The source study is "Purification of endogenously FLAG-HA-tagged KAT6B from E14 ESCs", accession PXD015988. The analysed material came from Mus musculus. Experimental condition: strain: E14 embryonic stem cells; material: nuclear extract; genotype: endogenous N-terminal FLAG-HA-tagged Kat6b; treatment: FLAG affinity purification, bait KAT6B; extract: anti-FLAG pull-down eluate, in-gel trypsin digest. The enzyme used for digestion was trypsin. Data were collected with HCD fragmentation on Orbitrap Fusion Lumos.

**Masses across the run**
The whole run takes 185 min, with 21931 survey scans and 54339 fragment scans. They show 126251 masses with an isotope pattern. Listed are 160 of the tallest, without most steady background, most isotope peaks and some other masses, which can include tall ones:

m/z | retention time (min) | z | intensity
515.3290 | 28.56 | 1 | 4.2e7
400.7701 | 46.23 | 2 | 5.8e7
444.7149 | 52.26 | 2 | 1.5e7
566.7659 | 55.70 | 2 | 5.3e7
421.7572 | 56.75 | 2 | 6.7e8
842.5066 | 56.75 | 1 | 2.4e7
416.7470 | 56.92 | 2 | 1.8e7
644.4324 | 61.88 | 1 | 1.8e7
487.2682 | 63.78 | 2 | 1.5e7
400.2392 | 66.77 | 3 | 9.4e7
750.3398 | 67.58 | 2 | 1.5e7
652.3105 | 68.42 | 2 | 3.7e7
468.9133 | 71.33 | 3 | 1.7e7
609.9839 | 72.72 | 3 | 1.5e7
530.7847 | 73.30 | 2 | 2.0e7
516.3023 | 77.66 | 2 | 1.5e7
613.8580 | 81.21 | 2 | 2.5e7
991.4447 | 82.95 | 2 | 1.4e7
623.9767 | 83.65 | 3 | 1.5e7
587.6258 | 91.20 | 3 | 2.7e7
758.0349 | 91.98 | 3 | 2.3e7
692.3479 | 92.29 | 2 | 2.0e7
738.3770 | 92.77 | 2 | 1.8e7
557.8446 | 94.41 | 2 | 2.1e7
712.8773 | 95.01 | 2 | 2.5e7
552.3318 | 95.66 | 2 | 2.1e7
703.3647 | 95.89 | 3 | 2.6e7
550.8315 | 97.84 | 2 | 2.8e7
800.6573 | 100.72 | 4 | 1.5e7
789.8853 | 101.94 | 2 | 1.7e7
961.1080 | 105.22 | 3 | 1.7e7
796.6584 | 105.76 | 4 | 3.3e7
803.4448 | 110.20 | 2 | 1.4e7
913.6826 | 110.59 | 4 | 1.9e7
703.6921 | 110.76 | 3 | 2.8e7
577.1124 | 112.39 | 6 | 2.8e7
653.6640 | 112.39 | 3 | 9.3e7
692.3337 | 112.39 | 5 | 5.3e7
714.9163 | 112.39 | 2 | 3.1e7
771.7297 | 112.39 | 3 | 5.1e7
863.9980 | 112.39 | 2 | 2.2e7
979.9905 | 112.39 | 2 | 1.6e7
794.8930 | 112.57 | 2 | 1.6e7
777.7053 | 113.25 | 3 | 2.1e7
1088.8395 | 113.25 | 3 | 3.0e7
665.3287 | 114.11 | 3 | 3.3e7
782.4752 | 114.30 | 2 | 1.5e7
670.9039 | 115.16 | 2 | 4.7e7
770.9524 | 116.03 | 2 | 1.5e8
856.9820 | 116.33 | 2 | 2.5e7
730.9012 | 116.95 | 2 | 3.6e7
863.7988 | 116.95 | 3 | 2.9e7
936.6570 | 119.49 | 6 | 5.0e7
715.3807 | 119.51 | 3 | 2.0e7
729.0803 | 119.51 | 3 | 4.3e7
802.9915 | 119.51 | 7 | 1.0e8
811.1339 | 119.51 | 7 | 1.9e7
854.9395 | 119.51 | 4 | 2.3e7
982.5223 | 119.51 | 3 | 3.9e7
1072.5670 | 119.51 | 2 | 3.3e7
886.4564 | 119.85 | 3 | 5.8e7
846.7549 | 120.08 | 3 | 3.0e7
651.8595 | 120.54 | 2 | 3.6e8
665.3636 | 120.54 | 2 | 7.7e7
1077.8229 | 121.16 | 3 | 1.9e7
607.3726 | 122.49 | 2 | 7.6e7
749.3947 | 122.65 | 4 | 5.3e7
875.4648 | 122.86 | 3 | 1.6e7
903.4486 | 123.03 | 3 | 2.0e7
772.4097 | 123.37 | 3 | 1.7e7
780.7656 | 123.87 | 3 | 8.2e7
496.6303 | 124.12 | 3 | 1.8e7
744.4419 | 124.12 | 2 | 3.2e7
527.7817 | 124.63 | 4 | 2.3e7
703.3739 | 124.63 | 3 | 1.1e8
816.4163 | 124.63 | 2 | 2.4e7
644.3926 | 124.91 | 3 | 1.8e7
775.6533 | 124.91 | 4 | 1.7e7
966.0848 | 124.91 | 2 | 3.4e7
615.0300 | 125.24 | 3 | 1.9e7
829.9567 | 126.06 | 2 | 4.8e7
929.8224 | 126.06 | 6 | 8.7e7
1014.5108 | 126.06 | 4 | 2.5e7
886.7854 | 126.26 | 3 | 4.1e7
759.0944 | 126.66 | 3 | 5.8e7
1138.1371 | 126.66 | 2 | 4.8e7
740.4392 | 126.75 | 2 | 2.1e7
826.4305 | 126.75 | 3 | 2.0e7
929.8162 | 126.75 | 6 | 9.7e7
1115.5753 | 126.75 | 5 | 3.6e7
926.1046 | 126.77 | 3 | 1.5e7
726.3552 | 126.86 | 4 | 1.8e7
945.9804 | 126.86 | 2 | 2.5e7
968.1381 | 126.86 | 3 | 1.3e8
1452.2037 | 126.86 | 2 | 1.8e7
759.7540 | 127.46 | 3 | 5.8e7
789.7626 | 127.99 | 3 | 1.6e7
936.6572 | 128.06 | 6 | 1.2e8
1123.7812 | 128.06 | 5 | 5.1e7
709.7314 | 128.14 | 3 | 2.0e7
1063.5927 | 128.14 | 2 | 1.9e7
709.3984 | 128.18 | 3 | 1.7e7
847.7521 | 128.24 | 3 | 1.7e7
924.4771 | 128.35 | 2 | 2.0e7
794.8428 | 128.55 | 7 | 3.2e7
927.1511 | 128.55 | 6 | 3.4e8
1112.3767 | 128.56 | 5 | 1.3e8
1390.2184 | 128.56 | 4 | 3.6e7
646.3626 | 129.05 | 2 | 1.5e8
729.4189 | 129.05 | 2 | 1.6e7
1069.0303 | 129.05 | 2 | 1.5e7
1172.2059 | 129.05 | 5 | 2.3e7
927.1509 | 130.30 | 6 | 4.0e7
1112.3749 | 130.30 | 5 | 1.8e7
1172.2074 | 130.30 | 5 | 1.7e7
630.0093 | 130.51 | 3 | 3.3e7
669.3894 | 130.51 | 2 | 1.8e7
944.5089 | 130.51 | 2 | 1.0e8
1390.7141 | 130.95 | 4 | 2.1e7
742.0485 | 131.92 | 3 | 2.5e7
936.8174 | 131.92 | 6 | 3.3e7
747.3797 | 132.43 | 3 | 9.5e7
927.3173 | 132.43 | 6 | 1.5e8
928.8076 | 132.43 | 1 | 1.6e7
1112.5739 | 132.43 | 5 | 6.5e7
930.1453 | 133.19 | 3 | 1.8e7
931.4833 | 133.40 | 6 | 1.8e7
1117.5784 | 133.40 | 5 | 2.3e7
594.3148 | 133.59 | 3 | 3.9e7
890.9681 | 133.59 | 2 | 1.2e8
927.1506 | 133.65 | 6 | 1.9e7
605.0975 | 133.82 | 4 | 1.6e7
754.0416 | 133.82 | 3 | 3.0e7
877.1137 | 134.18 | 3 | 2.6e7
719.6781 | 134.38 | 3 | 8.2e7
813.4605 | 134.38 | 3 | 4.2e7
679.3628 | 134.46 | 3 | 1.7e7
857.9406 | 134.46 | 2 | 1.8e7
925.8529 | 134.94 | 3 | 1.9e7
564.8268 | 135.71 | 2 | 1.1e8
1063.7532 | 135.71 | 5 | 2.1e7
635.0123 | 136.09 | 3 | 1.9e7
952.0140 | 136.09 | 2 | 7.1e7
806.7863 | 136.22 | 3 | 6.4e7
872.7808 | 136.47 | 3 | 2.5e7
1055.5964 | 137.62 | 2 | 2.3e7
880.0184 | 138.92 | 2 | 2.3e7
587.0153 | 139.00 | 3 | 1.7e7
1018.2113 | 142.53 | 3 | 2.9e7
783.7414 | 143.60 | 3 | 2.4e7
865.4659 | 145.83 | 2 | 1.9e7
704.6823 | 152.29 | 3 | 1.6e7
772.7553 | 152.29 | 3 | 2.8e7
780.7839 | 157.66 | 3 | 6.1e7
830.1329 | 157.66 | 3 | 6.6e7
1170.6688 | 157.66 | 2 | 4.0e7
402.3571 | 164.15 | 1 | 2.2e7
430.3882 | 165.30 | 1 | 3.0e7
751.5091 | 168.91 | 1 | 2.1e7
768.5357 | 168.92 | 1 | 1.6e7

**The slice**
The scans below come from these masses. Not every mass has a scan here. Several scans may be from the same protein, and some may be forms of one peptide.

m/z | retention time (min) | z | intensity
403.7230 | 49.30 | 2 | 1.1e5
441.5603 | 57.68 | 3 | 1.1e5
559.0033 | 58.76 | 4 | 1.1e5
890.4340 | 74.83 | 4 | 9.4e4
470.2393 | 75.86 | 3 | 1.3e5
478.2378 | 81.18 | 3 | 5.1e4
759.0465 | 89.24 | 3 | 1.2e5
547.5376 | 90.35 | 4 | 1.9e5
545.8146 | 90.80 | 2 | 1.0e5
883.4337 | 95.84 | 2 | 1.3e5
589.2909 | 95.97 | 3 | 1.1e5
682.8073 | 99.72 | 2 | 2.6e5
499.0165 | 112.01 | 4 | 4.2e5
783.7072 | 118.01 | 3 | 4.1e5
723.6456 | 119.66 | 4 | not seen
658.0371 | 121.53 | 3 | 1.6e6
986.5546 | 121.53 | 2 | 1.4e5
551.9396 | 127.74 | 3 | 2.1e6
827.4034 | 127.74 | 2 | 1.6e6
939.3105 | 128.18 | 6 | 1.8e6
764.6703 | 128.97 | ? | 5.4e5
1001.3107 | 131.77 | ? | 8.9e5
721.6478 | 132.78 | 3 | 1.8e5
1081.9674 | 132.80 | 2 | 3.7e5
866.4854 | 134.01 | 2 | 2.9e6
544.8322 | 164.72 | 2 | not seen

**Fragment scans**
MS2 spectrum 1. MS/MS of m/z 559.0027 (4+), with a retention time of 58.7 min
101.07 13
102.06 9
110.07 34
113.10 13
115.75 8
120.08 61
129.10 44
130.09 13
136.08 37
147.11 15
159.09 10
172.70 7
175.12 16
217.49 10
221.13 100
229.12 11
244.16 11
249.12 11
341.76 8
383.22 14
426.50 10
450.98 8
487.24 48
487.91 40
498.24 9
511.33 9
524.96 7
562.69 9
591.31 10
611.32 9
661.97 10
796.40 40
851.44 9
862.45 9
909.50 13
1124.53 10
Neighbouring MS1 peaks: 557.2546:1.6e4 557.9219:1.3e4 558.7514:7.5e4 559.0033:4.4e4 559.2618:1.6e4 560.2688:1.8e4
Proposed peptide: TFDSAHAQM[Oxidation]C[Carbamidomethyl]SAIGQLDHAR with an M+1 precursor
Reliability: high, 90%
Protein: Protein PML (Pml, Q60953)
Fragment annotation: 101.07 is imm(Q), 110.07 is imm(H), 120.08 is imm(F), 175.12 is y1, 221.13 is a2, 229.12 is int(LD), 249.12 is b2, 383.22 is y3, 498.24 is y4, 611.32 is y5, 661.97 is y18^3+, 796.40 is y7, 909.50 is y8

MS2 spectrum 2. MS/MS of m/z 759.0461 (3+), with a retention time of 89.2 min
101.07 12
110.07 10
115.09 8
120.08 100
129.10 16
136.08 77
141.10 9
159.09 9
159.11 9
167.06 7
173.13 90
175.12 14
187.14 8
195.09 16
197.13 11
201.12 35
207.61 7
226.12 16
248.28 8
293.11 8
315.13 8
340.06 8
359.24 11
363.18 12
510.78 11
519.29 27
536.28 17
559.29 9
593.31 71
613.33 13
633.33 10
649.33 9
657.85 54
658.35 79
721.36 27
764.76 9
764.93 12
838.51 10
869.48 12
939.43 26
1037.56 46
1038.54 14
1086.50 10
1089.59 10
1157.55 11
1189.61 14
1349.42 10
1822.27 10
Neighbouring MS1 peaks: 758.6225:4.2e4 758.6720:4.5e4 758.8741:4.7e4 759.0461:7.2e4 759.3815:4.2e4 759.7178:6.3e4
Proposed peptide: TVPGAHPVPVYAFSMQGPTYR
Reliability: high, 90%
Protein: Protein PML (Pml, Q60953)
Fragment annotation: 101.07 is imm(Q), 110.07 is imm(H), 120.08 is imm(F), 136.08 is imm(Y), 173.13 is a2, 175.12 is y1, 197.13 is int(VP), 201.12 is b2, 226.12 is int(PGA), 363.18 is int(PGAH), 536.28 is y4, 593.31 is y5, 721.36 is y6, 939.43 is y8, 1086.50 is y9, 1157.55 is y10

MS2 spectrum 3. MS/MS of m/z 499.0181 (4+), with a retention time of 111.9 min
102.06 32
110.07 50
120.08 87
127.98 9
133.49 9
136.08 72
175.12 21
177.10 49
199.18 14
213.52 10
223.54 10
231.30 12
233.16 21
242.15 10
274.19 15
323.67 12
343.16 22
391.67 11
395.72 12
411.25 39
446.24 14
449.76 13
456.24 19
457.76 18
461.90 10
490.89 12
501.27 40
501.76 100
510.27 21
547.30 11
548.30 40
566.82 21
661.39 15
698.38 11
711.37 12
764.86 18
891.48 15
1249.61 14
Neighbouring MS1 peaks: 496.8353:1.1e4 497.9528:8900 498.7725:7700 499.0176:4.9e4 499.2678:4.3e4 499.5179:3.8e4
Proposed peptide: QDVIYELIQTELHHVR
Reliability: very high, 99%
Protein: Rho guanine nucleotide exchange factor 2 (Arhgef2, Q60875)
Fragment annotation: 102.06 is imm(E), 110.07 is imm(H), 136.08 is imm(Y), 175.12 is y1, 242.15 is int(IQ), 274.19 is y2, 343.16 is b3, 395.72 is y6^2+, 411.25 is y3, 446.24 is y7^2+, 456.24 is b4, 501.27 is y8-18^2+, 501.76 is y8-17^2+, 510.27 is y8^2+, 548.30 is y4, 566.82 is y9^2+, 661.39 is y5, 891.48 is y7

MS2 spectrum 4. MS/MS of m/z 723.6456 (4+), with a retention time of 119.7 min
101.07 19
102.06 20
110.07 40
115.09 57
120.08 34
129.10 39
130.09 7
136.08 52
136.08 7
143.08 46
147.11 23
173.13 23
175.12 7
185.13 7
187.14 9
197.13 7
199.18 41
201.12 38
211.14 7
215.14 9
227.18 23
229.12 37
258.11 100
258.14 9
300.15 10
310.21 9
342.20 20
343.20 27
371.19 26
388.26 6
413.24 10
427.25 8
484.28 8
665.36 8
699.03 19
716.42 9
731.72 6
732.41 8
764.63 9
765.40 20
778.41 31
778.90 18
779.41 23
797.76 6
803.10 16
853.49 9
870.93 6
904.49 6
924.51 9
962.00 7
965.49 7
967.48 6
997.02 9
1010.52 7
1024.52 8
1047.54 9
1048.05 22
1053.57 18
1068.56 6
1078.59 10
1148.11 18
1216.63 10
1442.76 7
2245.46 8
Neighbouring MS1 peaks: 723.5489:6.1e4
Proposed peptide: AADLLLTVTADHN[Deamidated]LLLYEAHSLQLQK
Reliability: moderate, 75%
Close rivals: AADLLLTVTADHNLLLYEAHSLQLQK with an M+1 precursor - very low, 15%
Protein: Transducin beta-like protein 3 (Tbl3, Q8C4J7)
Fragment annotation (first sequence): 101.07 is imm(Q), 102.06 is imm(E), 110.07 is imm(H), 115.09 is a2, 129.10 is y1-18, 130.09 is y1-17, 136.08 is imm(Y), 143.08 is b2, 147.11 is y1, 173.13 is int(TV-28), 187.14 is int(LT-28), 197.13 is int(LT-18), 199.18 is int(LL-28), 201.12 is int(TV), 215.14 is int(LT), 227.18 is int(LL), 229.12 is int(DL), 258.11 is b3, 258.14 is y2-17, 300.15 is int(ADL), 342.20 is int(DLL), 343.20 is a4, 371.19 is b4, 388.26 is y3, 413.24 is int(ADLL), 427.25 is y7^2+, 484.28 is b5, 665.36 is y11^2+, 699.03 is y18^3+, 716.42 is y6, 853.49 is y7, 904.49 is y15^2+, 924.51 is y8, 962.00 is y16^2+, 1048.05 is y18^2+, 1053.57 is y9, 1148.11 is y20^2+, 1216.63 is y10

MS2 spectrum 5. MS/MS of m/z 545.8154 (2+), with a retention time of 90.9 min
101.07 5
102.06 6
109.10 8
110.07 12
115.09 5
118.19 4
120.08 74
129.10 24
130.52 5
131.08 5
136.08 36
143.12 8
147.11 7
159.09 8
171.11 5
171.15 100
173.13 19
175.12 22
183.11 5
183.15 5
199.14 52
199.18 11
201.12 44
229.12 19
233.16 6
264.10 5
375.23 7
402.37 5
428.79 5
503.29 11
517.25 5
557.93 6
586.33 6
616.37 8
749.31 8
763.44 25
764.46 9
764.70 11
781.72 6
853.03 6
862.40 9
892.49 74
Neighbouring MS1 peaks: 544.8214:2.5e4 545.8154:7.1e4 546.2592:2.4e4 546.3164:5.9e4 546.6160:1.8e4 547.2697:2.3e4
Proposed peptide: VVEFLQSLR
Reliability: very high, 99%
Protein: TERF1-interacting nuclear factor 2 (Tinf2, Q9QXG9)
Fragment annotation: 101.07 is imm(Q), 102.06 is imm(E), 120.08 is imm(F), 171.15 is a2, 173.13 is int(SL-28), 175.12 is y1, 183.11 is int(SL-18), 199.14 is b2, 201.12 is int(SL), 229.12 is int(VE), 375.23 is y3, 503.29 is y4, 616.37 is y5, 763.44 is y6, 892.49 is y7

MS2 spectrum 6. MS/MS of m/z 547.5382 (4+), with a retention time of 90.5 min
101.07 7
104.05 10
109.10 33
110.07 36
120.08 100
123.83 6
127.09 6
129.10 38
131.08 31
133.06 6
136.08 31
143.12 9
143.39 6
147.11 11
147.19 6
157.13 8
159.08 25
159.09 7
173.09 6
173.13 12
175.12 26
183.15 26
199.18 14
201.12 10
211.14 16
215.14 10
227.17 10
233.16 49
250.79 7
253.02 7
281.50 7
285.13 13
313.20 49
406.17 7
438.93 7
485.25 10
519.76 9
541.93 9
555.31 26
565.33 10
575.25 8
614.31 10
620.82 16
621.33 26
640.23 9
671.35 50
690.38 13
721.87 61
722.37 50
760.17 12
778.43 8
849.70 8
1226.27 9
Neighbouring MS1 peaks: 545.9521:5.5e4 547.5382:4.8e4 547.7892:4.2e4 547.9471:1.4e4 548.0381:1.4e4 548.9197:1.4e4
Proposed peptide: HFLSFLTTMHRPILAC[Carbamidomethyl]SR
Reliability: high, 90%
Protein: Protein PML (Pml, Q60953)
Fragment annotation: 104.05 is imm(M), 110.07 is imm(H), 120.08 is imm(F), 175.12 is y1, 285.13 is b2, 485.25 is b4, 555.31 is y9^2+, 614.31 is b5-18, 620.82 is y10^2+, 671.35 is y11^2+, 721.87 is y12^2+, 778.43 is y13^2+

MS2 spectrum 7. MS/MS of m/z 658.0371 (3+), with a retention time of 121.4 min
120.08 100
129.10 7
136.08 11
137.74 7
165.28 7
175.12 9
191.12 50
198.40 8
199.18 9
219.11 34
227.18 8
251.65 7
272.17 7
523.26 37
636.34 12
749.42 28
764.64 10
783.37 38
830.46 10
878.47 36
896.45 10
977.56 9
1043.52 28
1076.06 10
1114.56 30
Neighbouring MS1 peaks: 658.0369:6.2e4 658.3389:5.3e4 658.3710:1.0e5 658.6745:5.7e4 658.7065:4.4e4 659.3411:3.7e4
Proposed peptide: LLALHNVSFVELLNAYR
Reliability: high, 90%
Protein: Protein PML (Pml, Q60953)
Fragment annotation: 120.08 is imm(F), 136.08 is imm(Y), 175.12 is y1, 199.18 is a2, 227.18 is b2, 523.26 is y4, 636.34 is y5, 749.42 is y6, 878.47 is y7, 977.56 is y8

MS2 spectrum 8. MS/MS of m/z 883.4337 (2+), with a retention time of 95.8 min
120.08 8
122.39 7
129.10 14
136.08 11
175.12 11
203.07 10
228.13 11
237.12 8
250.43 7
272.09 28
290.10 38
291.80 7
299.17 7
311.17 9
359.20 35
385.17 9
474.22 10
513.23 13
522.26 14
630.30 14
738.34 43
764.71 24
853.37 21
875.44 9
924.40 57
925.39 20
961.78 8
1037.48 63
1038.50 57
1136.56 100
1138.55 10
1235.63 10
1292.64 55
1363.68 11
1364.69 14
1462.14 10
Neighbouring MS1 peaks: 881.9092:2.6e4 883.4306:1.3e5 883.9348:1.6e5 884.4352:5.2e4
Proposed peptide: SDSLAGVVIADSEYPSR
Reliability: very high, 99%
Protein: Synaptobrevin homolog YKT6 (Ykt6, Q9CQW1)
Fragment annotation: 136.08 is imm(Y), 175.12 is y1, 203.07 is b2, 228.13 is int(AGV), 272.09 is b3-18, 290.10 is b3, 359.20 is y3, 385.17 is b4-18, 474.22 is b5, 513.23 is b6-18, 522.26 is y4, 630.30 is b7, 738.34 is y6, 853.37 is y7, 924.40 is y8, 1037.48 is y9, 1136.56 is y10, 1235.63 is y11, 1292.64 is y12, 1363.68 is y13, 1364.69 is y13 isotope

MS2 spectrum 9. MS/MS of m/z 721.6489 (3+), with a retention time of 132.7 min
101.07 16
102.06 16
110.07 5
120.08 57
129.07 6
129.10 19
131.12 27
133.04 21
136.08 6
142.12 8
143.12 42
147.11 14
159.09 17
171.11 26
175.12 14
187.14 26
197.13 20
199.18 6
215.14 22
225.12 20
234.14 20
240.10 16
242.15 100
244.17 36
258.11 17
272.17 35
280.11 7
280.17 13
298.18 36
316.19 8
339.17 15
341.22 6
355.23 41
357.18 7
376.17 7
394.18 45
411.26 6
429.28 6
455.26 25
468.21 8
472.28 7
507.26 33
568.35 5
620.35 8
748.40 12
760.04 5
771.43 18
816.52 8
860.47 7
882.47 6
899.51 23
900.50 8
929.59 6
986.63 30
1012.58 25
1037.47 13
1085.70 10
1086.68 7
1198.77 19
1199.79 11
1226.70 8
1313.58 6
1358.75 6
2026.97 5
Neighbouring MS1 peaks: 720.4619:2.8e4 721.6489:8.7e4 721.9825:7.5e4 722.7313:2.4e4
Proposed peptide: GLADFWC[Carbamidomethyl]FEC[Carbamidomethyl]EQLIC[Carbamidomethyl]SK
Reliability: very high, 99%
Protein: Protein PML (Pml, Q60953)
Fragment annotation: 101.07 is imm(Q), 102.06 is imm(E), 120.08 is imm(F), 129.10 is y1-18, 133.04 is imm(C(cam)), 143.12 is a2, 147.11 is y1, 159.09 is imm(W), 171.11 is b2, 234.14 is y2, 242.15 is b3, 339.17 is b4-18, 355.23 is int(QLI), 357.18 is b4, 376.17 is y3-18, 394.18 is y3, 507.26 is y4, 620.35 is y5, 748.40 is y6, 1037.47 is y8, 1313.58 is y10

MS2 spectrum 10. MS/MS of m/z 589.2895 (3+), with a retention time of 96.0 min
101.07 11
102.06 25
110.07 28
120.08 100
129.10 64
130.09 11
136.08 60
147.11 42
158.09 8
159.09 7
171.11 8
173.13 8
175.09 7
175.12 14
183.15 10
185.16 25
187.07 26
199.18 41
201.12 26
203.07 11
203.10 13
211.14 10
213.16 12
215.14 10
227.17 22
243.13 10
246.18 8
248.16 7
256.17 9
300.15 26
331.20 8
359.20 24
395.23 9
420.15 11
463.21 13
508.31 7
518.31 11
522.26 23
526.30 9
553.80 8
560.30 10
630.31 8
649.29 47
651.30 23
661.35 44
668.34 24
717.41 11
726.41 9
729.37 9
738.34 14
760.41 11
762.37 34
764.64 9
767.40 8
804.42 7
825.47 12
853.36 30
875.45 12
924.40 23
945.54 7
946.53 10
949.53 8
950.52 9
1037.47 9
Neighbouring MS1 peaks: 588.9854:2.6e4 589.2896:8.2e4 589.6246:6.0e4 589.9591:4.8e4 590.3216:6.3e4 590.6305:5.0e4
Same neutral mass as scan 8, at another charge and at about the same time. Shared peaks include that scan's b7, y1, y3, y4, y6, y7, y8 and y9.
Proposed peptide: SDSLAGVVIADSEYPSR
Reliability: very high, 99%
Protein: Synaptobrevin homolog YKT6 (Ykt6, Q9CQW1)
Fragment annotation: 102.06 is imm(E), 136.08 is imm(Y), 158.09 is y1-17, 175.12 is y1, 203.07 is b2, 256.17 is int(GVV), 359.20 is y3, 522.26 is y4, 630.31 is b7, 651.30 is y5, 729.37 is b8, 738.34 is y6, 853.36 is y7, 924.40 is y8, 1037.47 is y9
Likely interfering peptide: EGLLLWC[Carbamidomethyl]QR (2+), giving 187.07 is b2, 300.15 is b3, 463.21 is y3, 649.29 is y4, 762.37 is y5, 875.45 is y6

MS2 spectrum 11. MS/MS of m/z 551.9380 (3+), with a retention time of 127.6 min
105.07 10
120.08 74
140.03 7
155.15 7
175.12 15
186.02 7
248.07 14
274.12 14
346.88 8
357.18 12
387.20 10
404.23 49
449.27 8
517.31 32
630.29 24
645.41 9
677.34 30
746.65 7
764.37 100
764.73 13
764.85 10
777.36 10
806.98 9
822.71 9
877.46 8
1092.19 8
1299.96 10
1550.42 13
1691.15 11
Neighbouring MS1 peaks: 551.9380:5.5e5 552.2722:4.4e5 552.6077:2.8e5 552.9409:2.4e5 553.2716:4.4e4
Proposed peptide: LC[Carbamidomethyl]LQDFISC[Carbamidomethyl]ITQR
Reliability: very high, 99%
Protein: Protein PML (Pml, Q60953)
Fragment annotation: 120.08 is imm(F), 175.12 is y1, 248.07 is int(SC[Carbamidomethyl]), 274.12 is b2, 357.18 is int(LQD), 404.23 is y3, 517.31 is y4, 630.29 is b5, 677.34 is y5, 764.37 is y6, 777.36 is b6, 877.46 is y7

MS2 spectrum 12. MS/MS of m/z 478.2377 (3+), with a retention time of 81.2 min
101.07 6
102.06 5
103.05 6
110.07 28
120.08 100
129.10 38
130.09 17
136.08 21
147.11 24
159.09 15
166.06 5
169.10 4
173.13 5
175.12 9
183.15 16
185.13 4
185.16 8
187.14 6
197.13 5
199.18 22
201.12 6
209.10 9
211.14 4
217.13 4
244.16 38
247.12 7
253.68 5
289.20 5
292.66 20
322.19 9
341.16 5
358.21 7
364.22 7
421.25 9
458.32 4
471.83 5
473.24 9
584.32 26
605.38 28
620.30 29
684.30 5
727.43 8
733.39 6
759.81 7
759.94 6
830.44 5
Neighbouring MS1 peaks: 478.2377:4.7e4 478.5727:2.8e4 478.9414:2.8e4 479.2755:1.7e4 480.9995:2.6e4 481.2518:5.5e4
Proposed peptide: KWDNGTFPGWPK
Reliability: high, 90%
Protein: Splicing factor 3A subunit 3 (Sf3a3, Q9D554)
Fragment annotation: 120.08 is imm(F), 129.10 is y1-18, 130.09 is y1-17, 147.11 is y1, 159.09 is imm(W), 244.16 is y2, 292.66 is y5^2+, 341.16 is int(PGW), 584.32 is y5, 684.30 is b6-18
Likely interfering peptide: VLAHLAPLFDNPK (3+), giving 358.21 is y3, 421.25 is b4, 473.24 is y4, 605.38 is b6, 620.30 is y5, 733.39 is y6, 830.44 is y7

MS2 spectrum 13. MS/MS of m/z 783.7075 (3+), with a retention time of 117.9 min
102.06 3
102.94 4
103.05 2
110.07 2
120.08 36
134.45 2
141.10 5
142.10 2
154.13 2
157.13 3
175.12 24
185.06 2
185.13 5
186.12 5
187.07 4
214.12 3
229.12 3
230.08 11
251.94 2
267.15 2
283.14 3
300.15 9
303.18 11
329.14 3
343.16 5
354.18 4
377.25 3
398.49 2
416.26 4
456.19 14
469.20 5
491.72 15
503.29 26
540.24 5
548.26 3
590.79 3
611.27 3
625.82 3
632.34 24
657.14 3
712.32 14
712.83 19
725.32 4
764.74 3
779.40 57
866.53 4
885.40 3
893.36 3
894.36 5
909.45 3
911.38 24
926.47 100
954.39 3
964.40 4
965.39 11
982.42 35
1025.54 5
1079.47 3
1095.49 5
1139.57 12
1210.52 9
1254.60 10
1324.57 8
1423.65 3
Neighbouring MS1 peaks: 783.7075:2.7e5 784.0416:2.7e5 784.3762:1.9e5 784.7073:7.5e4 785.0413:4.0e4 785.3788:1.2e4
Proposed peptide: APGQADANGEALDNVFFESLQR
Reliability: very high, 98%
Protein: Protein PML (Pml, Q60953)
Fragment annotation: 102.06 is imm(E), 120.08 is imm(F), 141.10 is a2, 157.13 is int(AL-28), 175.12 is y1, 185.13 is int(AL), 186.12 is int(NV-28), 187.07 is int(AD), 214.12 is int(NV), 229.12 is int(LD), 230.08 is int(DN), 283.14 is int(PGQ), 300.15 is int(ALD), 303.18 is y2, 329.14 is int(DNV), 343.16 is int(LDN), 354.18 is b4, 416.26 is y3, 469.20 is int(PGQAD), 503.29 is y4, 540.24 is b6, 611.27 is b7, 632.34 is y5, 725.32 is b8, 779.40 is y6, 894.36 is b10-17, 911.38 is b10, 926.47 is y7, 964.40 is b11-18, 965.39 is b11-17, 982.42 is b11, 1025.54 is y8, 1139.57 is y9, 1210.52 is b13, 1254.60 is y10, 1324.57 is b14, 1423.65 is b15

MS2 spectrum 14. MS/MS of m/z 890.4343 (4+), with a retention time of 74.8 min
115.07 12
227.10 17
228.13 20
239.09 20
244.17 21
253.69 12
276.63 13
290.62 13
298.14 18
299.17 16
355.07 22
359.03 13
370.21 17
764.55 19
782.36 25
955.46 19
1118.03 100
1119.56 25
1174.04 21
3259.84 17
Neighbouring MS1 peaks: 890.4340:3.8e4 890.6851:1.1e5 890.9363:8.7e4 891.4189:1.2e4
Proposed peptide: INAAVASPEAASNQPEAASTHPVTTSTPEDLEQPK
Reliability: low, 60%
Protein: Protein PML (Pml, Q60953), if the peptide is right
Fragment annotation: 227.10 is int(PE), 228.13 is b2, 244.17 is y2, 298.14 is int(PEA), 299.17 is b3, 370.21 is b4, 955.46 is y8, 1118.03 is y21^2+

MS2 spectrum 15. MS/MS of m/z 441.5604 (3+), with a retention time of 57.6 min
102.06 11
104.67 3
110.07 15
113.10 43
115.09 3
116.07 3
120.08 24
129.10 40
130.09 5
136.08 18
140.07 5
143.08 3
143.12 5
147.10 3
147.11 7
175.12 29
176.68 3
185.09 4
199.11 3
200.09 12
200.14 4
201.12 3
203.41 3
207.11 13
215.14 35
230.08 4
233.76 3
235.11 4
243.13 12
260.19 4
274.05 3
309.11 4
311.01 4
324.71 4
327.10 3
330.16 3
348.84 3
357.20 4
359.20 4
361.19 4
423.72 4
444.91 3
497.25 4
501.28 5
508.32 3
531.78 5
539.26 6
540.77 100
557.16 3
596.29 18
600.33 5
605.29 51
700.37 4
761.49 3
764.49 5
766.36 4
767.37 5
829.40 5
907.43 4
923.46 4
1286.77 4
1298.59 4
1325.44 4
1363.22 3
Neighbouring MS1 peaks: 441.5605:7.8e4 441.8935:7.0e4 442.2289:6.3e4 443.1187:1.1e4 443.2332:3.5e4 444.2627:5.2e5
Proposed peptide: LESFESLRGER
Reliability: very high, 99%
Protein: Rho guanine nucleotide exchange factor 2 (Arhgef2, Q60875)
Fragment annotation: 102.06 is imm(E), 120.08 is imm(F), 175.12 is y1, 201.12 is int(SL), 207.11 is int(SF-28), 215.14 is a2, 235.11 is int(SF), 243.13 is b2, 330.16 is b3, 359.20 is y6^2+, 361.19 is y3, 423.72 is y7^2+, 497.25 is y8^2+, 540.77 is y9^2+, 596.29 is y10-18^2+, 605.29 is y10^2+, 700.37 is y6-17, 829.40 is y7-17

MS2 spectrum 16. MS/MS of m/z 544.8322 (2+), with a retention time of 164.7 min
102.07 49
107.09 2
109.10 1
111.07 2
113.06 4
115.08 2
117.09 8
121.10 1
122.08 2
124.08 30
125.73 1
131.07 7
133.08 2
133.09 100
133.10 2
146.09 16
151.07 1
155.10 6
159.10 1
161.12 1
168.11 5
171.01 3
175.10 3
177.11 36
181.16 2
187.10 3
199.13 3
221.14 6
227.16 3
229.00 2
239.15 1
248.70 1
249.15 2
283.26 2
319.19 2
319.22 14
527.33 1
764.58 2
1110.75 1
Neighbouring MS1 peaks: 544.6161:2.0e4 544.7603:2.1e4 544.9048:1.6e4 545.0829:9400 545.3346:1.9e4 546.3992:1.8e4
Proposed peptide: no reliable match

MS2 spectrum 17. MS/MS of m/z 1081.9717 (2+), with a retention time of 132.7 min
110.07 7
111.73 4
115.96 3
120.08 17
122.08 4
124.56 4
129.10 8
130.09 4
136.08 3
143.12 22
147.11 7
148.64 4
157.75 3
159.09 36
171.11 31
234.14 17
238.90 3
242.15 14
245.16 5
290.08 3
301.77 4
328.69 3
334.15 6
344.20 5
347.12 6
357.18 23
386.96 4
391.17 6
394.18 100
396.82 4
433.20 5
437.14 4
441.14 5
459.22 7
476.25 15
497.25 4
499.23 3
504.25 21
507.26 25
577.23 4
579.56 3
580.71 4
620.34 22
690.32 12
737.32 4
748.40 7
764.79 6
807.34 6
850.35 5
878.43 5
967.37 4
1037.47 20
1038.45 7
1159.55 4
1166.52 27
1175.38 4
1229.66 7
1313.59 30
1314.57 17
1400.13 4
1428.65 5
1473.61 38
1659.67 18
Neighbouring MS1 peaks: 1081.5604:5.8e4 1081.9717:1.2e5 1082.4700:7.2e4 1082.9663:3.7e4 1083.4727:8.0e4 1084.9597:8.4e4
The same neutral mass as scan 9, at another charge and at about the same time. Recurring here: that scan's y1, y2, y3, y4, y5, y6, y8 and y10.
Proposed peptide: GLADFWC[Carbamidomethyl]FEC[Carbamidomethyl]EQLIC[Carbamidomethyl]SK
Reliability: very high, 99%
Protein: Protein PML (Pml, Q60953)
Fragment annotation: 120.08 is imm(F), 129.10 is y1-18, 130.09 is y1-17, 143.12 is a2, 147.11 is y1, 159.09 is imm(W), 171.11 is b2, 234.14 is y2, 242.15 is b3, 290.08 is int(EC[Carbamidomethyl]), 334.15 is int(FW), 347.12 is int(WC[Carbamidomethyl]), 357.18 is b4, 394.18 is y3, 437.14 is int(C[Carbamidomethyl]FE), 476.25 is a5, 504.25 is b5, 507.26 is y4, 620.34 is y5, 690.32 is b6, 737.32 is y11^2+, 748.40 is y6, 850.35 is b7, 1037.47 is y8, 1166.52 is y9, 1313.59 is y10, 1473.61 is y11, 1659.67 is y12

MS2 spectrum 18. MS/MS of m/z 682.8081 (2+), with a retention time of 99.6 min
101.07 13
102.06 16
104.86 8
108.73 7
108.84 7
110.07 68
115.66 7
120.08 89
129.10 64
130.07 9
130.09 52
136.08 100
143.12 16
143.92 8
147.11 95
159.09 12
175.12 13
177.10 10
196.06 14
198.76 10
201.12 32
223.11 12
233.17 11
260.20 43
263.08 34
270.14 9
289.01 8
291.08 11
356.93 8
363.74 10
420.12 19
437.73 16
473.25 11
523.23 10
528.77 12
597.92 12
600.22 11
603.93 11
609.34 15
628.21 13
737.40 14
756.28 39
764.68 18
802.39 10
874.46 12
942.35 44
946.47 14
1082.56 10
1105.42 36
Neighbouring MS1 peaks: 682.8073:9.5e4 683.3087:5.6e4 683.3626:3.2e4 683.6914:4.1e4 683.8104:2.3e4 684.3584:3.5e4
Proposed peptide: C[Pyro-carbamidomethyl]FEAHQWYLK
Reliability: moderate, 75%
Protein: Protein PML (Pml, Q60953), if the peptide is right
Fragment annotation: 101.07 is imm(Q), 102.06 is imm(E), 110.07 is imm(H), 120.08 is imm(F), 129.10 is y1-18, 130.09 is y1-17, 136.08 is imm(Y), 147.11 is y1, 159.09 is imm(W), 260.20 is y2, 263.08 is a2, 291.08 is b2, 420.12 is b3, 437.73 is y6^2+, 473.25 is y7^2+, 528.77 is y8-18^2+, 609.34 is y4, 628.21 is b5, 737.40 is y5, 756.28 is b6, 874.46 is y6, 942.35 is b7, 1105.42 is b8

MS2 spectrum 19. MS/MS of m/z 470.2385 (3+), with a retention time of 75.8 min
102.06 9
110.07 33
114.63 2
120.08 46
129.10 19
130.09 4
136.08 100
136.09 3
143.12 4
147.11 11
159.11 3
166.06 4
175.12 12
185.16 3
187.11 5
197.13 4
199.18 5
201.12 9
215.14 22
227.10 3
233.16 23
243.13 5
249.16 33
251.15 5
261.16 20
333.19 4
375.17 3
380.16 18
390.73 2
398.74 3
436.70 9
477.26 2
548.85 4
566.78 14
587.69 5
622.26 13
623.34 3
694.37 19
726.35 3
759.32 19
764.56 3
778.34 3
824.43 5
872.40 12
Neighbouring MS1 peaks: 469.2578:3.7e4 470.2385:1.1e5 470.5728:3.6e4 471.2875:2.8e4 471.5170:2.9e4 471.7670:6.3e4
Proposed peptide: YLFLIHC[Carbamidomethyl]EGTR
Reliability: very high, 99%
Protein: 1-acyl-sn-glycerol-3-phosphate acyltransferase delta (Agpat4, Q8K4X7)
Fragment annotation: 102.06 is imm(E), 110.07 is imm(H), 120.08 is imm(F), 136.08 is imm(Y), 175.12 is y1, 233.16 is int(LF-28), 249.16 is a2, 251.15 is int(IH), 261.16 is int(LF), 333.19 is y3, 380.16 is y6^2+, 436.70 is y7^2+, 566.78 is y9^2+, 622.26 is y5, 759.32 is y6, 872.40 is y7

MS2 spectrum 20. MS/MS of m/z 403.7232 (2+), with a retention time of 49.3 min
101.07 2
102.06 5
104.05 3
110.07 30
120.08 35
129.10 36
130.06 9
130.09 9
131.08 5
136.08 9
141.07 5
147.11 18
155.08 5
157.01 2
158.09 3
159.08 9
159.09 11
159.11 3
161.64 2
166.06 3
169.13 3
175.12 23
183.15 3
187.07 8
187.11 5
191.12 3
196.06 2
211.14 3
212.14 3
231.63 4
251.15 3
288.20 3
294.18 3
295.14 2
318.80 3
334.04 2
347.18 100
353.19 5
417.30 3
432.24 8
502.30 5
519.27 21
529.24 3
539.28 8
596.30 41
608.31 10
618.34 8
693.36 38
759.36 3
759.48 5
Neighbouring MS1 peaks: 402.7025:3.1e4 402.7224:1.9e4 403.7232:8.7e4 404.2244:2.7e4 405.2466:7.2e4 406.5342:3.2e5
Proposed peptide: IPGASSFK
Reliability: very high, 98%
Protein: Protein PML (Pml, Q60953)
Fragment annotation: 120.08 is imm(F), 129.10 is y1-18, 130.09 is y1-17, 131.08 is int(AS-28), 141.07 is int(AS-18), 147.11 is y1, 155.08 is int(PG), 159.08 is int(AS), 183.15 is a2, 211.14 is b2, 294.18 is y2, 347.18 is y7^2+, 539.28 is y5, 596.30 is y6, 693.36 is y7

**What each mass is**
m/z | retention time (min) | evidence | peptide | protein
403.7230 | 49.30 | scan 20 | IPGASSFK | Pml
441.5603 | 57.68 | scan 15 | LESFESLRGER | Arhgef2
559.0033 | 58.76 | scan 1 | TFDSAHAQM[Oxidation]C[Carbamidomethyl]SAIGQLDHAR with an M+1 precursor | Pml
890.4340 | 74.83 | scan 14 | INAAVASPEAASNQPEAASTHPVTTSTPEDLEQPK (uncertain) | Pml, if the peptide is right
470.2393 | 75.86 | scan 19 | YLFLIHC[Carbamidomethyl]EGTR | Agpat4
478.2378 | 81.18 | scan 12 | KWDNGTFPGWPK | Sf3a3
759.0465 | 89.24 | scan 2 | TVPGAHPVPVYAFSMQGPTYR | Pml
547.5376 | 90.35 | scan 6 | HFLSFLTTMHRPILAC[Carbamidomethyl]SR | Pml
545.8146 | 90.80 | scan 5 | VVEFLQSLR | Tinf2
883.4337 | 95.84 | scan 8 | SDSLAGVVIADSEYPSR | Ykt6
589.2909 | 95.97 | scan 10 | SDSLAGVVIADSEYPSR | Ykt6
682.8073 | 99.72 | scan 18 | C[Pyro-carbamidomethyl]FEAHQWYLK (uncertain) | Pml, if the peptide is right
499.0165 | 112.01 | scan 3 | QDVIYELIQTELHHVR | Arhgef2
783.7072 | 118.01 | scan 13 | APGQADANGEALDNVFFESLQR | Pml
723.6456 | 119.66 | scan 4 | AADLLLTVTADHN[Deamidated]LLLYEAHSLQLQK (uncertain) | Tbl3
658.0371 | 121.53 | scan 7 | LLALHNVSFVELLNAYR | Pml
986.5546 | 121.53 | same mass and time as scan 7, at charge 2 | LLALHNVSFVELLNAYR | Pml
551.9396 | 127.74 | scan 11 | LC[Carbamidomethyl]LQDFISC[Carbamidomethyl]ITQR | Pml
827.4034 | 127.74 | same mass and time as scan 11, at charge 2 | LC[Carbamidomethyl]LQDFISC[Carbamidomethyl]ITQR | Pml
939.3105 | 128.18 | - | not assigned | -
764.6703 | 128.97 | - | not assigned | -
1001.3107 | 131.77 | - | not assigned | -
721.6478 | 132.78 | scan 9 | GLADFWC[Carbamidomethyl]FEC[Carbamidomethyl]EQLIC[Carbamidomethyl]SK | Pml
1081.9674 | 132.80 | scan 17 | GLADFWC[Carbamidomethyl]FEC[Carbamidomethyl]EQLIC[Carbamidomethyl]SK | Pml
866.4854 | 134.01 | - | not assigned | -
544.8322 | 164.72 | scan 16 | not assigned | -

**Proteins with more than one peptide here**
- Scans 1, 2, 6, 7, 9, 11, 13, 17 and 20: 8 peptides of Protein PML (Pml, Q60953). These scans cover residues 98-119, 139-155, 257-276, 385-397, 455-475, 670-687, 727-734 and 806-822 of its 885 residues. Scans 14 and 18 may belong here too.
- Scans 3 and 15: 2 peptides of Rho guanine nucleotide exchange factor 2 (Arhgef2, Q60875). These scans cover residues 238-253 and 644-654 of its 985 residues.